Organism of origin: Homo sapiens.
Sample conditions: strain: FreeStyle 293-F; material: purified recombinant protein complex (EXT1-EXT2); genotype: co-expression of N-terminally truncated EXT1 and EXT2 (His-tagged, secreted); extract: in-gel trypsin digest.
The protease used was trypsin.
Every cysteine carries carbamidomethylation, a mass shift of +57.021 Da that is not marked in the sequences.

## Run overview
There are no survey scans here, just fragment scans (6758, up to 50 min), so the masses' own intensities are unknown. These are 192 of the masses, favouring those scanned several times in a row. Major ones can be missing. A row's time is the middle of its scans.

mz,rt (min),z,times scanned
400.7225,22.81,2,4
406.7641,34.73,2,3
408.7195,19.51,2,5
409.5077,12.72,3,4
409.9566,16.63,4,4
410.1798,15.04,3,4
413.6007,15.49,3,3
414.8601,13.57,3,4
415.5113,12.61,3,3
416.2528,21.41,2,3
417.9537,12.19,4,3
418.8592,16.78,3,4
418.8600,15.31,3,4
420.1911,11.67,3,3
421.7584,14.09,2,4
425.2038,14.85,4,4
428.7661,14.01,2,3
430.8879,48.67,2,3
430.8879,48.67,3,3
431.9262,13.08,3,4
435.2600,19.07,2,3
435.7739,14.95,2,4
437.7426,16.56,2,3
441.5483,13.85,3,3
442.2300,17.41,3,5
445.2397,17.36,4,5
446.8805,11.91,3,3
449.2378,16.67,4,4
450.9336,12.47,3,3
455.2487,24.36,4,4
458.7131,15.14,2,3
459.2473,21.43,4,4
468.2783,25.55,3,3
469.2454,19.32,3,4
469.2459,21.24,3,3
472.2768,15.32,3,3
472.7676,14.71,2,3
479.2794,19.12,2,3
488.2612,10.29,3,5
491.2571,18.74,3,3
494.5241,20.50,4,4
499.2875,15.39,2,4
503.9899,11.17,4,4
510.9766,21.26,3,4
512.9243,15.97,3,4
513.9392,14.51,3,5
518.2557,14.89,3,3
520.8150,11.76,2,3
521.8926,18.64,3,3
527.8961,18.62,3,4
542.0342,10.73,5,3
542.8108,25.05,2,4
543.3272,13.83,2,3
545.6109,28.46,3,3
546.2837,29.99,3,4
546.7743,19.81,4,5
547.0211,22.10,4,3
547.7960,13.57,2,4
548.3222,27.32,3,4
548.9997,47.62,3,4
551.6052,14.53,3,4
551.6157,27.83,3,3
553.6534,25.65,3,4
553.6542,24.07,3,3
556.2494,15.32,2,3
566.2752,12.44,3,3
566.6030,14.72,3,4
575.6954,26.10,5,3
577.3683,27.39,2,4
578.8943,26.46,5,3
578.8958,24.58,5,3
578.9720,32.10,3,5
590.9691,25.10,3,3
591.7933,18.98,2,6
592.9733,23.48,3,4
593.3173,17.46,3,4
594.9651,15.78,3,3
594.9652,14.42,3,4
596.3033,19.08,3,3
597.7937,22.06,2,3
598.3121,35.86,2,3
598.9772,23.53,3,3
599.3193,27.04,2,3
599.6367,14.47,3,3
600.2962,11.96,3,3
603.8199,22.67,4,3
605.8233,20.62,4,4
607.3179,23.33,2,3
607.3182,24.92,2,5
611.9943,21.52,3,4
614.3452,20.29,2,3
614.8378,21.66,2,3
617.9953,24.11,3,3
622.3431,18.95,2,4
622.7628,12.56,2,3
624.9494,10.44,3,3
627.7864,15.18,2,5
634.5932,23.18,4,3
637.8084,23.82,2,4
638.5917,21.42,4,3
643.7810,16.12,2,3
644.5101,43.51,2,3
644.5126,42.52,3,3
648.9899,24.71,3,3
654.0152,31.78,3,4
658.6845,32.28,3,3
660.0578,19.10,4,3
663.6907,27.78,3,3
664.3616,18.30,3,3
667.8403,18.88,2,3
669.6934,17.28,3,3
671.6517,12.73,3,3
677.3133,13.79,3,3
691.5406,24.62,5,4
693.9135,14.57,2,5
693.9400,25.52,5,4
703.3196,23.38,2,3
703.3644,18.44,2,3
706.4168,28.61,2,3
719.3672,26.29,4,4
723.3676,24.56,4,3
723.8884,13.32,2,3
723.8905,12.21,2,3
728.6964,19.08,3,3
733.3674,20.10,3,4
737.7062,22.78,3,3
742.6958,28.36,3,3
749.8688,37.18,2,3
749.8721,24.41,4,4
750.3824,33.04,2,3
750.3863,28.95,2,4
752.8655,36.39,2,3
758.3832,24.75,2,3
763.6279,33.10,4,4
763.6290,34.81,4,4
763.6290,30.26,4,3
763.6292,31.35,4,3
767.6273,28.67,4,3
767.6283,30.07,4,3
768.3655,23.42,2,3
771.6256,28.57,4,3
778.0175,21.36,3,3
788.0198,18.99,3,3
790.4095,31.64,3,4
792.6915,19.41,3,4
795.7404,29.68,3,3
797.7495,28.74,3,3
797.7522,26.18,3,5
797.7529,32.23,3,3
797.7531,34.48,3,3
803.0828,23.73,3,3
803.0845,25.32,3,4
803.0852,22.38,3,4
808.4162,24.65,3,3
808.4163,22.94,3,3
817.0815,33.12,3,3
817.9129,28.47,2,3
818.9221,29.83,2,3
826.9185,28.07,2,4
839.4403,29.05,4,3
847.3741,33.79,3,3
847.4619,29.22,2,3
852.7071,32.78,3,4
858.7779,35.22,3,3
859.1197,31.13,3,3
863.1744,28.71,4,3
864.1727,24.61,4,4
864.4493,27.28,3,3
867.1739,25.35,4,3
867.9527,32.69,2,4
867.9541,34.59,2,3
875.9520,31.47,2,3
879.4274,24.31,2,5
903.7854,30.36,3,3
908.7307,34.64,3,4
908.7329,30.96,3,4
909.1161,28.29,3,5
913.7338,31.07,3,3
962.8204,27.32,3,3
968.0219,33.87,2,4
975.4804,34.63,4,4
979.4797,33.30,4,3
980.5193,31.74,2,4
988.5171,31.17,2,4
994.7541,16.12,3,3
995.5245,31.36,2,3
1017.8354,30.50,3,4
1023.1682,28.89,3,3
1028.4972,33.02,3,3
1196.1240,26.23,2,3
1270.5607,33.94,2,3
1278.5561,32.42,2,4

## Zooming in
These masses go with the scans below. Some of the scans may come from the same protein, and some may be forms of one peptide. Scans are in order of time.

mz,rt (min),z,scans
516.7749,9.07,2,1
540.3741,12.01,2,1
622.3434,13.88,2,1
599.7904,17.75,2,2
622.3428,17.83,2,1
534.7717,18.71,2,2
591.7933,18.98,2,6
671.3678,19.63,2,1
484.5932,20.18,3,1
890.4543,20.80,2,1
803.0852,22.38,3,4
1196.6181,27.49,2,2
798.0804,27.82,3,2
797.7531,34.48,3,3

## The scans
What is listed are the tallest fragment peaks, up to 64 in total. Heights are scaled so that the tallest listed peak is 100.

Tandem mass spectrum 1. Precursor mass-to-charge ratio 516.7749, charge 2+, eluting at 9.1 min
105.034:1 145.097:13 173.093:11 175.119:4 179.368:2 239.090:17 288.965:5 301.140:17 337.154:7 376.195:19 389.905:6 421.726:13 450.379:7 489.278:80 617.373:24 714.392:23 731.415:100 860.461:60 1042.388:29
Matched peaks: a2 at 145.097 | b2 at 173.093 | y1 at 175.119 | y3 at 376.195 | y7-H2O(2+) at 421.726 | y4 at 489.278 | y5 at 617.373 | y6-NH3 at 714.392 | y6 at 731.415 | y7 at 860.461
Proposed peptide: TAENKLSNR
Chance of being right: 99%
Could also be: none found
Protein: Exostosin-2 (EXT2, Q93063)

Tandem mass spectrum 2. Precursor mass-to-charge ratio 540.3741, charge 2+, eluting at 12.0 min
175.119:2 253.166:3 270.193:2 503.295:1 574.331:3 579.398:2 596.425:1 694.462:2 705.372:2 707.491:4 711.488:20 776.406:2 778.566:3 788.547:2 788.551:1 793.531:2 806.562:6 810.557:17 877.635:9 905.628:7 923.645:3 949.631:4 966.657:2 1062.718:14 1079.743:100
Matched peaks: y1 at 175.119 | b2-NH3 at 253.166 | b2 at 270.193 | b5 at 579.398 | y6-NH3 at 694.462 | b6 at 707.491 | y6 at 711.488 | a7 at 778.566 | b7-H2O at 788.551 | y7-NH3 at 793.531 | b7 at 806.562 | y7 at 810.557 | a8 at 877.635 | b8 at 905.628 | y8-NH3 at 949.631 | y8 at 966.657 | p at 1079.743
Proposed peptide: IRVPLKVVR
Chance of being right: 99%
Could also be: none found
Protein: Exostosin-2 (EXT2, Q93063)

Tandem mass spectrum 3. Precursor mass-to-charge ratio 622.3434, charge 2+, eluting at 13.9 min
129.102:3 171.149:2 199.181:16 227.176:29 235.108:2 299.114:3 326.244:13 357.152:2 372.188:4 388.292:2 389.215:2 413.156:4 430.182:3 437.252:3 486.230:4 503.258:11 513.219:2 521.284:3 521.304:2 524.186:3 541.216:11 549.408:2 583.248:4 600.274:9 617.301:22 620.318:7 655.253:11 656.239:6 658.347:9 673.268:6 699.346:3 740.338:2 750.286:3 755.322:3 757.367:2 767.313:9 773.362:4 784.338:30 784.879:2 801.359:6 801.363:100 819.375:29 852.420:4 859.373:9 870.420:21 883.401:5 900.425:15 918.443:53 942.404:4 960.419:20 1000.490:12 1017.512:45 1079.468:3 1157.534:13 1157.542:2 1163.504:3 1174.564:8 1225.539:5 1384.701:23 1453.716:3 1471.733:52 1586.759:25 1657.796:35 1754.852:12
Matched peaks: y1-H2O at 129.102 | a2 at 199.181 | b2 at 227.176 | b3 at 326.244 | internal NNQ at 357.152 | y3-NH3 at 372.188 | y3 at 389.215 | y4-NH3 at 486.230 | y4 at 503.258 | y5-NH3 at 600.274 | y5 at 617.301 | y6 at 819.375 | y7 at 918.443 | y8-NH3 at 1000.490 | y8 at 1017.512
Proposed peptide: LLVVW[+15.9949]NNQNK
Chance of being right: 90%
Could also be: none found
Protein: Exostosin-2 (EXT2, Q93063)

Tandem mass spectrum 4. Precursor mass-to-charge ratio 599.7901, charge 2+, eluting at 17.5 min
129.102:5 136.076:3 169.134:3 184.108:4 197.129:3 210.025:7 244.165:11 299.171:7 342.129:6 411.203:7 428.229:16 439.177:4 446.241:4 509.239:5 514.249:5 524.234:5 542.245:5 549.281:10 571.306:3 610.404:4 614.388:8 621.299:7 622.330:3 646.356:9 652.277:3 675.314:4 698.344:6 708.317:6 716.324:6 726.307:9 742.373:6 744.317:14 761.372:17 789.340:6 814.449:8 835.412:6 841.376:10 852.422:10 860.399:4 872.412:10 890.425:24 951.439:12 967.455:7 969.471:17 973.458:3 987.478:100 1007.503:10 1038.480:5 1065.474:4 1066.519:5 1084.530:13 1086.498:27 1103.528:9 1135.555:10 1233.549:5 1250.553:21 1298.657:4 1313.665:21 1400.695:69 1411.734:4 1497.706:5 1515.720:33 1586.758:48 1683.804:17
Matched peaks: y1-H2O at 129.102 | a2 at 184.108 | y2 at 244.165 | internal PED at 342.129 | y3-H2O at 428.229 | y3 at 446.241 | internal PEDSL at 542.245 | y5 at 646.356 | internal PEDSLW[+15.9949] at 744.317 | y7-H2O at 872.412 | y7 at 890.425 | y8-H2O at 969.471 | y8 at 987.478 | y9-H2O at 1066.519 | y9 at 1084.530
Proposed peptide: NPPEDSLW[+15.9949]PK
Chance of being right: 75%
Could also be: none found
Protein: Exostosin-2 (EXT2, Q93063), if the peptide is right

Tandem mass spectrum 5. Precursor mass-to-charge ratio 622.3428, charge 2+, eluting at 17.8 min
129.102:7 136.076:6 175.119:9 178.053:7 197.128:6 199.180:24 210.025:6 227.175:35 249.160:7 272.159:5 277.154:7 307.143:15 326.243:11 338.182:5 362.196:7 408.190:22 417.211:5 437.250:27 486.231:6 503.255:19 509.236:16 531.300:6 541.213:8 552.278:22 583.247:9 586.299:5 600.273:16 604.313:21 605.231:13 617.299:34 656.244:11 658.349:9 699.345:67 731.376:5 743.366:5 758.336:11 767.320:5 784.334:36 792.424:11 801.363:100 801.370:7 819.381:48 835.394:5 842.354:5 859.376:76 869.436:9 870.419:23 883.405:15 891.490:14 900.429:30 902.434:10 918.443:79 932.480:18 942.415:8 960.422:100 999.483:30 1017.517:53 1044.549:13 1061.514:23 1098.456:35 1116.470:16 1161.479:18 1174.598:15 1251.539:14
Same precursor as scan 3, but 4 min later. Recurring here: that scan's b2, b3, y4, y5, y6, y7 and y8.
Matched peaks: y1-H2O at 129.102 | a2 at 199.180 | b2 at 227.175 | b3 at 326.243 | y4-NH3 at 486.231 | y4 at 503.255 | y5-NH3 at 600.273 | y5 at 617.299 | y6 at 819.381 | y7 at 918.443 | y8 at 1017.517
Proposed peptide: LLVVW[+15.9949]NNQNK
Chance of being right: 90%
Could also be: none found
Protein: Exostosin-2 (EXT2, Q93063)

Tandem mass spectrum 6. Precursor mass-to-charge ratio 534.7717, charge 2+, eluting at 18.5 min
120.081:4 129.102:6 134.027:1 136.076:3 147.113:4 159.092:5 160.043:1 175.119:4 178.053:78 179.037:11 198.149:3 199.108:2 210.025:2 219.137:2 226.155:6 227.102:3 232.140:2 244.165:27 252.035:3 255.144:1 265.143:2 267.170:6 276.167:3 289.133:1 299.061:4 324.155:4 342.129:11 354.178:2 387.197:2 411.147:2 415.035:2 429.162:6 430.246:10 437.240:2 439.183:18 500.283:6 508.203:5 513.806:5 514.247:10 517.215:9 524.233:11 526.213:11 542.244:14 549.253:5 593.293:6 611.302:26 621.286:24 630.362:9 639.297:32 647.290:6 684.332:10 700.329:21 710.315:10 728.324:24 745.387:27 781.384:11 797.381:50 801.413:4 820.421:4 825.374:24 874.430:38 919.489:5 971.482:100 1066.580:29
Matched peaks: y1-H2O at 129.102 | y1 at 147.113 | imm. W at 159.092 | internal PE-CO at 199.108 | y2-H2O at 226.155 | internal PE at 227.102 | y2 at 244.165 | b3 at 324.155 | internal PED at 342.129 | internal PEDS at 429.162 | y3 at 430.246 | b4 at 439.183 | b5-H2O at 508.203 | b5 at 526.213 | internal PEDSL at 542.244 | a6 at 611.302 | b6-H2O at 621.286 | y5 at 630.362 | b6 at 639.297 | internal PEDSLW at 728.324 | y6 at 745.387 | a7 at 797.381 | b7 at 825.374 | y7 at 874.430 | y8 at 971.482
Proposed peptide: PPEDSLWPK
Chance of being right: 99%
Could also be: none found
Protein: Exostosin-2 (EXT2, Q93063)

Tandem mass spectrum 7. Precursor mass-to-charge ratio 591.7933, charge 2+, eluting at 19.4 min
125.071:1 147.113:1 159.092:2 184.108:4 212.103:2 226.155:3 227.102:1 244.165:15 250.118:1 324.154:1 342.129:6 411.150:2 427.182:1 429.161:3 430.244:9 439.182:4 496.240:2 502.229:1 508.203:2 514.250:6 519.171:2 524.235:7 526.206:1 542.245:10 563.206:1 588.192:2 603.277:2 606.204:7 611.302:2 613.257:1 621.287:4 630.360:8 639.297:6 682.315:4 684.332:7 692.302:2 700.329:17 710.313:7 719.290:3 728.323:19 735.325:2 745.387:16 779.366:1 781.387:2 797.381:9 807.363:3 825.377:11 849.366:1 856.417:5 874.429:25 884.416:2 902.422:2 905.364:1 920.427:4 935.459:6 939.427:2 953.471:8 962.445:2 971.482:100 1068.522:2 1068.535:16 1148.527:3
Relative to scan 6, the neutral mass is about 114.04 Da heavier. Shared peaks include that scan's y1, y2, y3, y5, y6, y7 and y8. Moved by the same mass: that scan's b7 to 939.427 (b8 here).
Matched peaks: y1 at 147.113 | imm. W at 159.092 | a2 at 184.108 | b2 at 212.103 | y2-H2O at 226.155 | internal PE at 227.102 | y2 at 244.165 | internal PPE at 324.154 | internal PED at 342.129 | internal PEDS at 429.161 | y3 at 430.244 | internal PPED at 439.182 | internal DSLW at 502.229 | internal PEDSL at 542.245 | y5 at 630.360 | internal PPEDSL at 639.297 | internal PEDSLW at 728.323 | b7-H2O at 735.325 | y6 at 745.387 | y7-H2O at 856.417 | y7 at 874.429 | b8 at 939.427 | y8-H2O at 953.471 | y8 at 971.482 | y9 at 1068.535
Proposed peptide: NPPEDSLWPK
Chance of being right: 99%
Could also be: none found
Protein: Exostosin-2 (EXT2, Q93063)

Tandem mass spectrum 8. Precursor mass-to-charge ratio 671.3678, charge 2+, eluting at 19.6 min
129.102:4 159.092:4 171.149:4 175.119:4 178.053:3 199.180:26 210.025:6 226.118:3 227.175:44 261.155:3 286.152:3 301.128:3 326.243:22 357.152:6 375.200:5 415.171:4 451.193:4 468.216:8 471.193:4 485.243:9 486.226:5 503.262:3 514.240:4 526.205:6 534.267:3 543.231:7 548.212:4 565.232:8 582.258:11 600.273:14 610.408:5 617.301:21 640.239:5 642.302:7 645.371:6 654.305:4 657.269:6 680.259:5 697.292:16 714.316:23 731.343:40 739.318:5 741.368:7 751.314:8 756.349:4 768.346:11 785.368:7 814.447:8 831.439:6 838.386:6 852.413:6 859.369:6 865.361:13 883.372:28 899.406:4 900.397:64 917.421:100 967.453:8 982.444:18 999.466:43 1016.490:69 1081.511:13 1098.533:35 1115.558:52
Compared with scan 3, this peptide measures about 98.05 Da heavier. Shared peaks include that scan's b2 and b3. Shifted by that mass: scan 3's y6 to 917.421 (y7 here), y7 to 1016.490 (y8 here), y8 to 1115.558 (y9 here).
Matched peaks: imm. W at 159.092 | a2 at 199.180 | b2 at 227.175 | y2 at 261.155 | internal VW at 286.152 | internal WN at 301.128 | b3 at 326.243 | internal NNQ at 357.152 | y3 at 375.200 | internal WNN at 415.171 | internal NNQN at 471.193 | y4-H2O at 485.243 | y4-NH3 at 486.226 | y4 at 503.262 | internal VWNN at 514.240 | internal WNNQ at 543.231 | y5-NH3 at 600.273 | y5 at 617.301 | y6-NH3 at 714.316 | y6 at 731.343 | y7-NH3 at 900.397 | y7 at 917.421 | y8-NH3 at 999.466 | y8 at 1016.490 | y9-NH3 at 1098.533 | y9 at 1115.558
Proposed peptide: LLVVWNNQNKN
Chance of being right: 99%
Could also be: none found
Protein: Exostosin-2 (EXT2, Q93063)

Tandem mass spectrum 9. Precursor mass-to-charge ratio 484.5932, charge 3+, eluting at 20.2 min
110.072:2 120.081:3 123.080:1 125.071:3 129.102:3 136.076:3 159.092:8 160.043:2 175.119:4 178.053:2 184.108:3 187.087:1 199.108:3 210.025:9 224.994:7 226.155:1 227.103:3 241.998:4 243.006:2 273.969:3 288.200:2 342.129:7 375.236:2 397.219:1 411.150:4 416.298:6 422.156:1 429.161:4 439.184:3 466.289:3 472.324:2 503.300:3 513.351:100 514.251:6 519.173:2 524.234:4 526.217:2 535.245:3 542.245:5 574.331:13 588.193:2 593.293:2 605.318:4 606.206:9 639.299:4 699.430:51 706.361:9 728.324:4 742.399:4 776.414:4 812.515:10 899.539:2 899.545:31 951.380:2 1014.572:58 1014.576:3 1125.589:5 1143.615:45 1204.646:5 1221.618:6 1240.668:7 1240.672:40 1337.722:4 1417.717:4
Relative to scan 7, this peptide measures about 269.19 Da heavier. Moved by the same mass: that scan's y1 to 416.298 (y3 here), y2 to 513.351 (y4 here), y3 to 699.430 (y5 here), y5 to 899.545 (y7 here), y6 to 1014.572 (y8 here).
Matched peaks: imm. W at 159.092 | y1 at 175.119 | a2 at 184.108 | internal PE-CO at 199.108 | internal PK at 226.155 | internal PE at 227.103 | y2 at 288.200 | internal PED at 342.129 | y3 at 416.298 | internal PEDS at 429.161 | internal PPED at 439.184 | y4 at 513.351 | internal PPEDS at 526.217 | internal PEDSL at 542.245 | internal PPEDSL at 639.299 | y5 at 699.430 | internal PEDSLW at 728.324 | y6 at 812.515 | y7 at 899.545 | y8 at 1014.572 | y9 at 1143.615 | y10 at 1240.668 | y11 at 1337.722
Proposed peptide: NPPEDSLWPKIR
Chance of being right: 99%
Could also be: none found
Protein: Exostosin-2 (EXT2, Q93063)

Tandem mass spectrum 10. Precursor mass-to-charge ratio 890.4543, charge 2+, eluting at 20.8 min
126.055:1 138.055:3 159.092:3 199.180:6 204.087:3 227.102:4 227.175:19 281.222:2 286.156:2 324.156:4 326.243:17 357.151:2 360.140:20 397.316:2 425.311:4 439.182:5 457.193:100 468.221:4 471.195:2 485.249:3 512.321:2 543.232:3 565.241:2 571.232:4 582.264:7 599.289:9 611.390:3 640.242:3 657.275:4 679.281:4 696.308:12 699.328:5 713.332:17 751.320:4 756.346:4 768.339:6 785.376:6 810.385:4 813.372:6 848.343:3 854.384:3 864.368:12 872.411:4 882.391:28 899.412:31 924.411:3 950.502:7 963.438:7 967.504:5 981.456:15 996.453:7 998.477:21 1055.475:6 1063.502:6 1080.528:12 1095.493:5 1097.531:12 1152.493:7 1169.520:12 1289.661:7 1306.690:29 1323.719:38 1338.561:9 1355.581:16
Compared with scan 8, the neutral mass is about 438.17 Da heavier. The peaks in common include scan 8's b2 and b3. Moved by the same mass: that scan's y2 to 699.328 (y6 here), y3 to 813.372 (y7 here), y5 to 1055.475 (y9 here), y6 to 1169.520 (y10 here).
Matched peaks: imm. W at 159.092 | a2 at 199.180 | internal PE at 227.102 | b2 at 227.175 | internal VW at 286.156 | internal PPE at 324.156 | b3 at 326.243 | internal NNQ at 357.151 | y3 at 360.140 | a4 at 397.316 | b4 at 425.311 | y4-H2O at 439.182 | y4 at 457.193 | internal NNQN at 471.195 | internal NQNK at 485.249 | internal WNNQ at 543.232 | y5 at 571.232 | b5 at 611.390 | y6 at 699.328 | y7 at 813.372 | y8-NH3 at 924.411 | b8-NH3 at 950.502 | y9 at 1055.475 | y10-NH3 at 1152.493 | y10 at 1169.520 | b11-NH3 at 1306.690 | b11 at 1323.719 | y11-NH3 at 1338.561
Proposed peptide: LLVVWNNQNKNPPED
Chance of being right: 99%
Could also be: none found
Protein: Exostosin-2 (EXT2, Q93063)

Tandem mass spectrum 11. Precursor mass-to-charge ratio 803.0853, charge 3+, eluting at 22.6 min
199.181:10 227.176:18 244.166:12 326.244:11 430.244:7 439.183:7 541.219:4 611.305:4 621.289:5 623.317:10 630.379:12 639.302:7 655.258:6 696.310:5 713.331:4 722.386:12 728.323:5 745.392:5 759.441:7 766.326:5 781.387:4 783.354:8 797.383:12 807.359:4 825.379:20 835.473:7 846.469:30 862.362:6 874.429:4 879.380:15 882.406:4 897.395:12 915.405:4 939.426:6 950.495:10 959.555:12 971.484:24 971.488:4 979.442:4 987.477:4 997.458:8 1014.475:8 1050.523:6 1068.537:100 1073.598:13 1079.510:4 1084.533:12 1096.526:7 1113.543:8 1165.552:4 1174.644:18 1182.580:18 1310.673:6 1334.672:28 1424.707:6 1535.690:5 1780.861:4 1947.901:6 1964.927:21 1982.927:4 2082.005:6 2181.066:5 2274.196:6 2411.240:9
Relative to scan 3, the neutral mass is about 1163.56 Da heavier. Recurring here: that scan's b2 and b3. Moved by the same mass: scan 3's y5 to 1780.861 (y15 here), y6 to 1982.927 (y16 here), y7 to 2082.005 (y17 here), y8 to 2181.066 (y18 here).
Matched peaks: a2 at 199.181 | b2 at 227.176 | y2 at 244.166 | b3 at 326.244 | y3 at 430.244 | internal PPED at 439.183 | internal PPEDSL at 639.302 | internal PEDSLW at 728.323 | y6 at 745.392 | y7 at 874.429 | y8 at 971.484 | y9-H2O at 1050.523 | y9 at 1068.537 | y10-NH3 at 1165.552 | y10 at 1182.580 | y11 at 1310.673 | y12 at 1424.707 | y15 at 1780.861 | y16-H2O at 1964.927 | y16 at 1982.927 | y17 at 2082.005 | y18 at 2181.066
Proposed peptide: LLVVW[+15.9949]NNQNKNPPEDSLWPK
Chance of being right: 85%
Could also be: none found
Protein: Exostosin-2 (EXT2, Q93063)

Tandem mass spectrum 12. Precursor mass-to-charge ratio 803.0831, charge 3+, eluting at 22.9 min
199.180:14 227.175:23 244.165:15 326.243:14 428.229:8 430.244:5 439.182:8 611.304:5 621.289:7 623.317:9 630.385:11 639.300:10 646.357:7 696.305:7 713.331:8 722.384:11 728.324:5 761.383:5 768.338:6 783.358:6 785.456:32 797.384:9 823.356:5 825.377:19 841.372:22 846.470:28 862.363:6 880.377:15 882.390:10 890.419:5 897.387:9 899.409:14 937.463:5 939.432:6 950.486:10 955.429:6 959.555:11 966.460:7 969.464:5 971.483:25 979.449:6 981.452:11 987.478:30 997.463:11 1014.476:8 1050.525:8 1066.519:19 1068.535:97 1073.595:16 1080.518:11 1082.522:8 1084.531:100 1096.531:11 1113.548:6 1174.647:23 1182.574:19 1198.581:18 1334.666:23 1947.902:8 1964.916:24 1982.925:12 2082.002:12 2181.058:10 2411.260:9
Same precursor as scan 11 and at about the same time. A modification may sit on another residue here, which would move the fragments between the two sites. Shared peaks include that scan's b2, b3, y2, y16, y17 and y18.
Matched peaks: a2 at 199.180 | b2 at 227.175 | y2 at 244.165 | b3 at 326.243 | y3-H2O at 428.229 | internal PPED at 439.182 | internal PPEDSL at 639.300 | y5 at 646.357 | y6 at 761.383 | y7 at 890.419 | y8-H2O at 969.464 | y8 at 987.478 | y9-H2O at 1066.519 | y18-NH3(2+) at 1082.522 | y9 at 1084.531 | y10 at 1198.581 | y16-H2O at 1964.916 | y16 at 1982.925 | y17 at 2082.002 | y18 at 2181.058
Proposed peptide: LLVVWNNQNKNPPEDSLW[+15.9949]PK
Chance of being right: 50%
Could also be: none found
Protein: Exostosin-2 (EXT2, Q93063), if the peptide is right

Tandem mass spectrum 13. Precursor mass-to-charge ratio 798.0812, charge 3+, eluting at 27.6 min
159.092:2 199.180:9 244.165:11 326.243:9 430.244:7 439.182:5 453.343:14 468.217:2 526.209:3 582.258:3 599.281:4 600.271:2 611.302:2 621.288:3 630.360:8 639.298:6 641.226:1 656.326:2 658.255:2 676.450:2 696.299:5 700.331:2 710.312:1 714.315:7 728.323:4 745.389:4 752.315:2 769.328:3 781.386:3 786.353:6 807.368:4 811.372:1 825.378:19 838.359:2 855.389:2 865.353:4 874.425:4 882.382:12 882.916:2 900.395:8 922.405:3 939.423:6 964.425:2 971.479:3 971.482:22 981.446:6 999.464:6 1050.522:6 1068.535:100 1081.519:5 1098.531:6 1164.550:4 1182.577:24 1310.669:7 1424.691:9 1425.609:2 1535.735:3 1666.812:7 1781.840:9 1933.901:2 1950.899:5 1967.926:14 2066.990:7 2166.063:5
Compared with scan 11, the neutral mass is about 15.01 Da lighter. Recurring here: that scan's y2, y3, y6, y7, y8, y9, y10 and y11. Moved by the same mass: that scan's y16 to 1967.926, y17 to 2066.990, y18 to 2166.063.
Matched peaks: imm. W at 159.092 | a2 at 199.180 | y2 at 244.165 | b3 at 326.243 | y3 at 430.244 | internal PPED at 439.182 | y5 at 630.360 | internal PPEDSL at 639.298 | internal PEDSLW at 728.323 | y6 at 745.389 | y7 at 874.425 | y15-NH3(2+) at 882.916 | y8 at 971.482 | y9-H2O at 1050.522 | y9 at 1068.535 | y10 at 1182.577 | y11 at 1310.669 | y13-NH3 at 1535.735 | y14 at 1666.812 | y15 at 1781.840 | y16-NH3 at 1950.899 | y16 at 1967.926 | y17 at 2066.990 | y18 at 2166.063
Proposed peptide: LLVVWN[+0.9840]NQNKNPPEDSLWPK
Chance of being right: 70%
Could also be: LLVVWNN[+0.9840]QNKNPPEDSLWPK (confidence 20%)
Protein: Exostosin-2 (EXT2, Q93063)

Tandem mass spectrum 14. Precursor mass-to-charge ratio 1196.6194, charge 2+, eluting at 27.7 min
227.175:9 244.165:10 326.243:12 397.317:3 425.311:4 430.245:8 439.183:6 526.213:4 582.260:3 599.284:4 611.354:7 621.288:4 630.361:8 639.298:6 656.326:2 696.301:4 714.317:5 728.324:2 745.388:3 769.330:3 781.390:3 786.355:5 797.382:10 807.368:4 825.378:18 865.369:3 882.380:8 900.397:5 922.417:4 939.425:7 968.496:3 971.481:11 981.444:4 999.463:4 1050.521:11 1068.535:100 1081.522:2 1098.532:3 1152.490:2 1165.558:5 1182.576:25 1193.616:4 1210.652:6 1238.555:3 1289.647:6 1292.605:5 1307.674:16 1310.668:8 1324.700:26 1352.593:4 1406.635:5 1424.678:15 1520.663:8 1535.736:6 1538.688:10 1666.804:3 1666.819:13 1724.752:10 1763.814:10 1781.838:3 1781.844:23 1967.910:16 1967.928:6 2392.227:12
Against scan 11, the neutral mass is about 15.01 Da lighter. The peaks in common include scan 11's b3, y2, y3, y6, y8, y9, y10 and y11. Moved by the same mass: that scan's y16 to 1967.928.
Matched peaks: b2 at 227.175 | y2 at 244.165 | b3 at 326.243 | a4 at 397.317 | b4 at 425.311 | y3 at 430.245 | internal PPED at 439.183 | internal PPEDS at 526.213 | y5 at 630.361 | internal PPEDSL at 639.298 | internal PEDSLW at 728.324 | y6 at 745.388 | y8 at 971.481 | y9-H2O at 1050.521 | y9 at 1068.535 | y10-NH3 at 1165.558 | y10 at 1182.576 | b10 at 1210.652 | b11-NH3 at 1307.674 | y11 at 1310.668 | b11 at 1324.700 | y13-NH3 at 1535.736 | y14 at 1666.819 | y15 at 1781.844 | y16 at 1967.928 | p at 2392.227
Proposed peptide: LLVVWN[+0.9840]NQNKNPPEDSLWPK
Chance of being right: 95%
Could also be: none found
Protein: Exostosin-2 (EXT2, Q93063)

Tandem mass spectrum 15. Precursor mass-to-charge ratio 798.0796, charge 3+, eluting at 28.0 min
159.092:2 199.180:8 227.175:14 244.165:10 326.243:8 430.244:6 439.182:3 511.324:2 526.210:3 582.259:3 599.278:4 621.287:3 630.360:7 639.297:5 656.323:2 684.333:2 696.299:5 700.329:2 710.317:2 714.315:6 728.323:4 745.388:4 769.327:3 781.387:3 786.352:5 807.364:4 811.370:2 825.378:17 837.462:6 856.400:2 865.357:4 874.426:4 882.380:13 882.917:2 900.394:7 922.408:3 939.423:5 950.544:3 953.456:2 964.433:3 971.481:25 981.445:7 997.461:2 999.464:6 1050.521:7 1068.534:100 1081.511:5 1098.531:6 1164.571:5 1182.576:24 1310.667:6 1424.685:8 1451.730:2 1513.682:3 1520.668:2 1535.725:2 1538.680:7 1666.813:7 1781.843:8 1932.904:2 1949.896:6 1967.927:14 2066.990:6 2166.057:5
The same neutral mass as scan 14, in a different charge state and at about the same time. Shared peaks include scan 14's y6, y8, y9, y10, y11, y14, y15 and y16.
Matched peaks: imm. W at 159.092 | a2 at 199.180 | b2 at 227.175 | y2 at 244.165 | b3 at 326.243 | y3 at 430.244 | internal PPED at 439.182 | internal PPEDS at 526.210 | y5 at 630.360 | internal PPEDSL at 639.297 | internal PEDSLW at 728.323 | y6 at 745.388 | y7 at 874.426 | y15-NH3(2+) at 882.917 | y8 at 971.481 | y9-H2O at 1050.521 | y9 at 1068.534 | y10-H2O at 1164.571 | y10 at 1182.576 | y11 at 1310.667 | y14 at 1666.813 | y15 at 1781.843 | y16-H2O at 1949.896 | y16 at 1967.927 | y17 at 2066.990 | y18 at 2166.057
Proposed peptide: LLVVWN[+0.9840]NQNKNPPEDSLWPK
Chance of being right: 80%
Could also be: LLVVWNN[+0.9840]QNKNPPEDSLWPK (confidence 10%); LLVVWNNQN[+0.9840]KNPPEDSLWPK (confidence 5%)
Protein: Exostosin-2 (EXT2, Q93063)

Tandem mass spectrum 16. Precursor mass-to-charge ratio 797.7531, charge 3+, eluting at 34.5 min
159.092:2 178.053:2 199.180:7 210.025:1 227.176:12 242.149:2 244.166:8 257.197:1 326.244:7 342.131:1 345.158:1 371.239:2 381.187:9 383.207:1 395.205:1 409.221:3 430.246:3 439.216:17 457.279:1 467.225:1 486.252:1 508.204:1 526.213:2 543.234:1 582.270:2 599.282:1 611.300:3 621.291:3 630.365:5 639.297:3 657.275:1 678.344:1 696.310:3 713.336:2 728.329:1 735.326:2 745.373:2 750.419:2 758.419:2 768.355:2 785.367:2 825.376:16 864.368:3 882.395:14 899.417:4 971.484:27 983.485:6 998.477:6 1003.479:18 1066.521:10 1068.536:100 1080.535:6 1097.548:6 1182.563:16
Against scan 14, this peptide measures about 0.99 Da lighter. The peaks in common include that scan's b2, b3, y2, y3, y5, y8 and y9.
Matched peaks: imm. W at 159.092 | a2 at 199.180 | b2 at 227.176 | y2 at 244.166 | b3 at 326.244 | internal PED at 342.131 | y3 at 430.246 | internal PPEDS at 526.213 | internal WNNQ at 543.234 | y5 at 630.365 | internal PPEDSL at 639.297 | internal PEDSLW at 728.329 | y8 at 971.484 | y9 at 1068.536
Proposed peptide: LLVVWNNQNKNPPEDSLWPK
Chance of being right: 90%
Could also be: none found
Protein: Exostosin-2 (EXT2, Q93063)

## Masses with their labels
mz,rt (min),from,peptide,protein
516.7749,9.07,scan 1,TAENKLSNR,EXT2
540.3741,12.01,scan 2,IRVPLKVVR,EXT2
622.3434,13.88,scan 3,LLVVW[+15.9949]NNQNK,EXT2
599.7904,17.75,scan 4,NPPEDSLW[+15.9949]PK (uncertain),"EXT2, if the peptide is right"
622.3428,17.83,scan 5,LLVVW[+15.9949]NNQNK,EXT2
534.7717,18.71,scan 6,PPEDSLWPK,EXT2
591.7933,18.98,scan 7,NPPEDSLWPK,EXT2
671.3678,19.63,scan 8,LLVVWNNQNKN,EXT2
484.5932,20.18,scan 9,NPPEDSLWPKIR,EXT2
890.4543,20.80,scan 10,LLVVWNNQNKNPPED,EXT2
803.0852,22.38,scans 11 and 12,LLVVW[+15.9949]NNQNKNPPEDSLWPK,EXT2
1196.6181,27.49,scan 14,LLVVWN[+0.9840]NQNKNPPEDSLWPK,EXT2
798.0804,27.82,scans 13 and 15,LLVVWN[+0.9840]NQNKNPPEDSLWPK (site uncertain),EXT2
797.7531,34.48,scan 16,LLVVWNNQNKNPPEDSLWPK,EXT2

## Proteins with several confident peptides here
- Scans 1, 2, 3, 5, 6, 7, 8, 9, 10, 11, 13, 14, 15 and 16: 9 peptides of Exostosin-2 (EXT2, Q93063). These scans cover residues 485-522 of its 718 residues. Scans 4 and 12 may belong here too.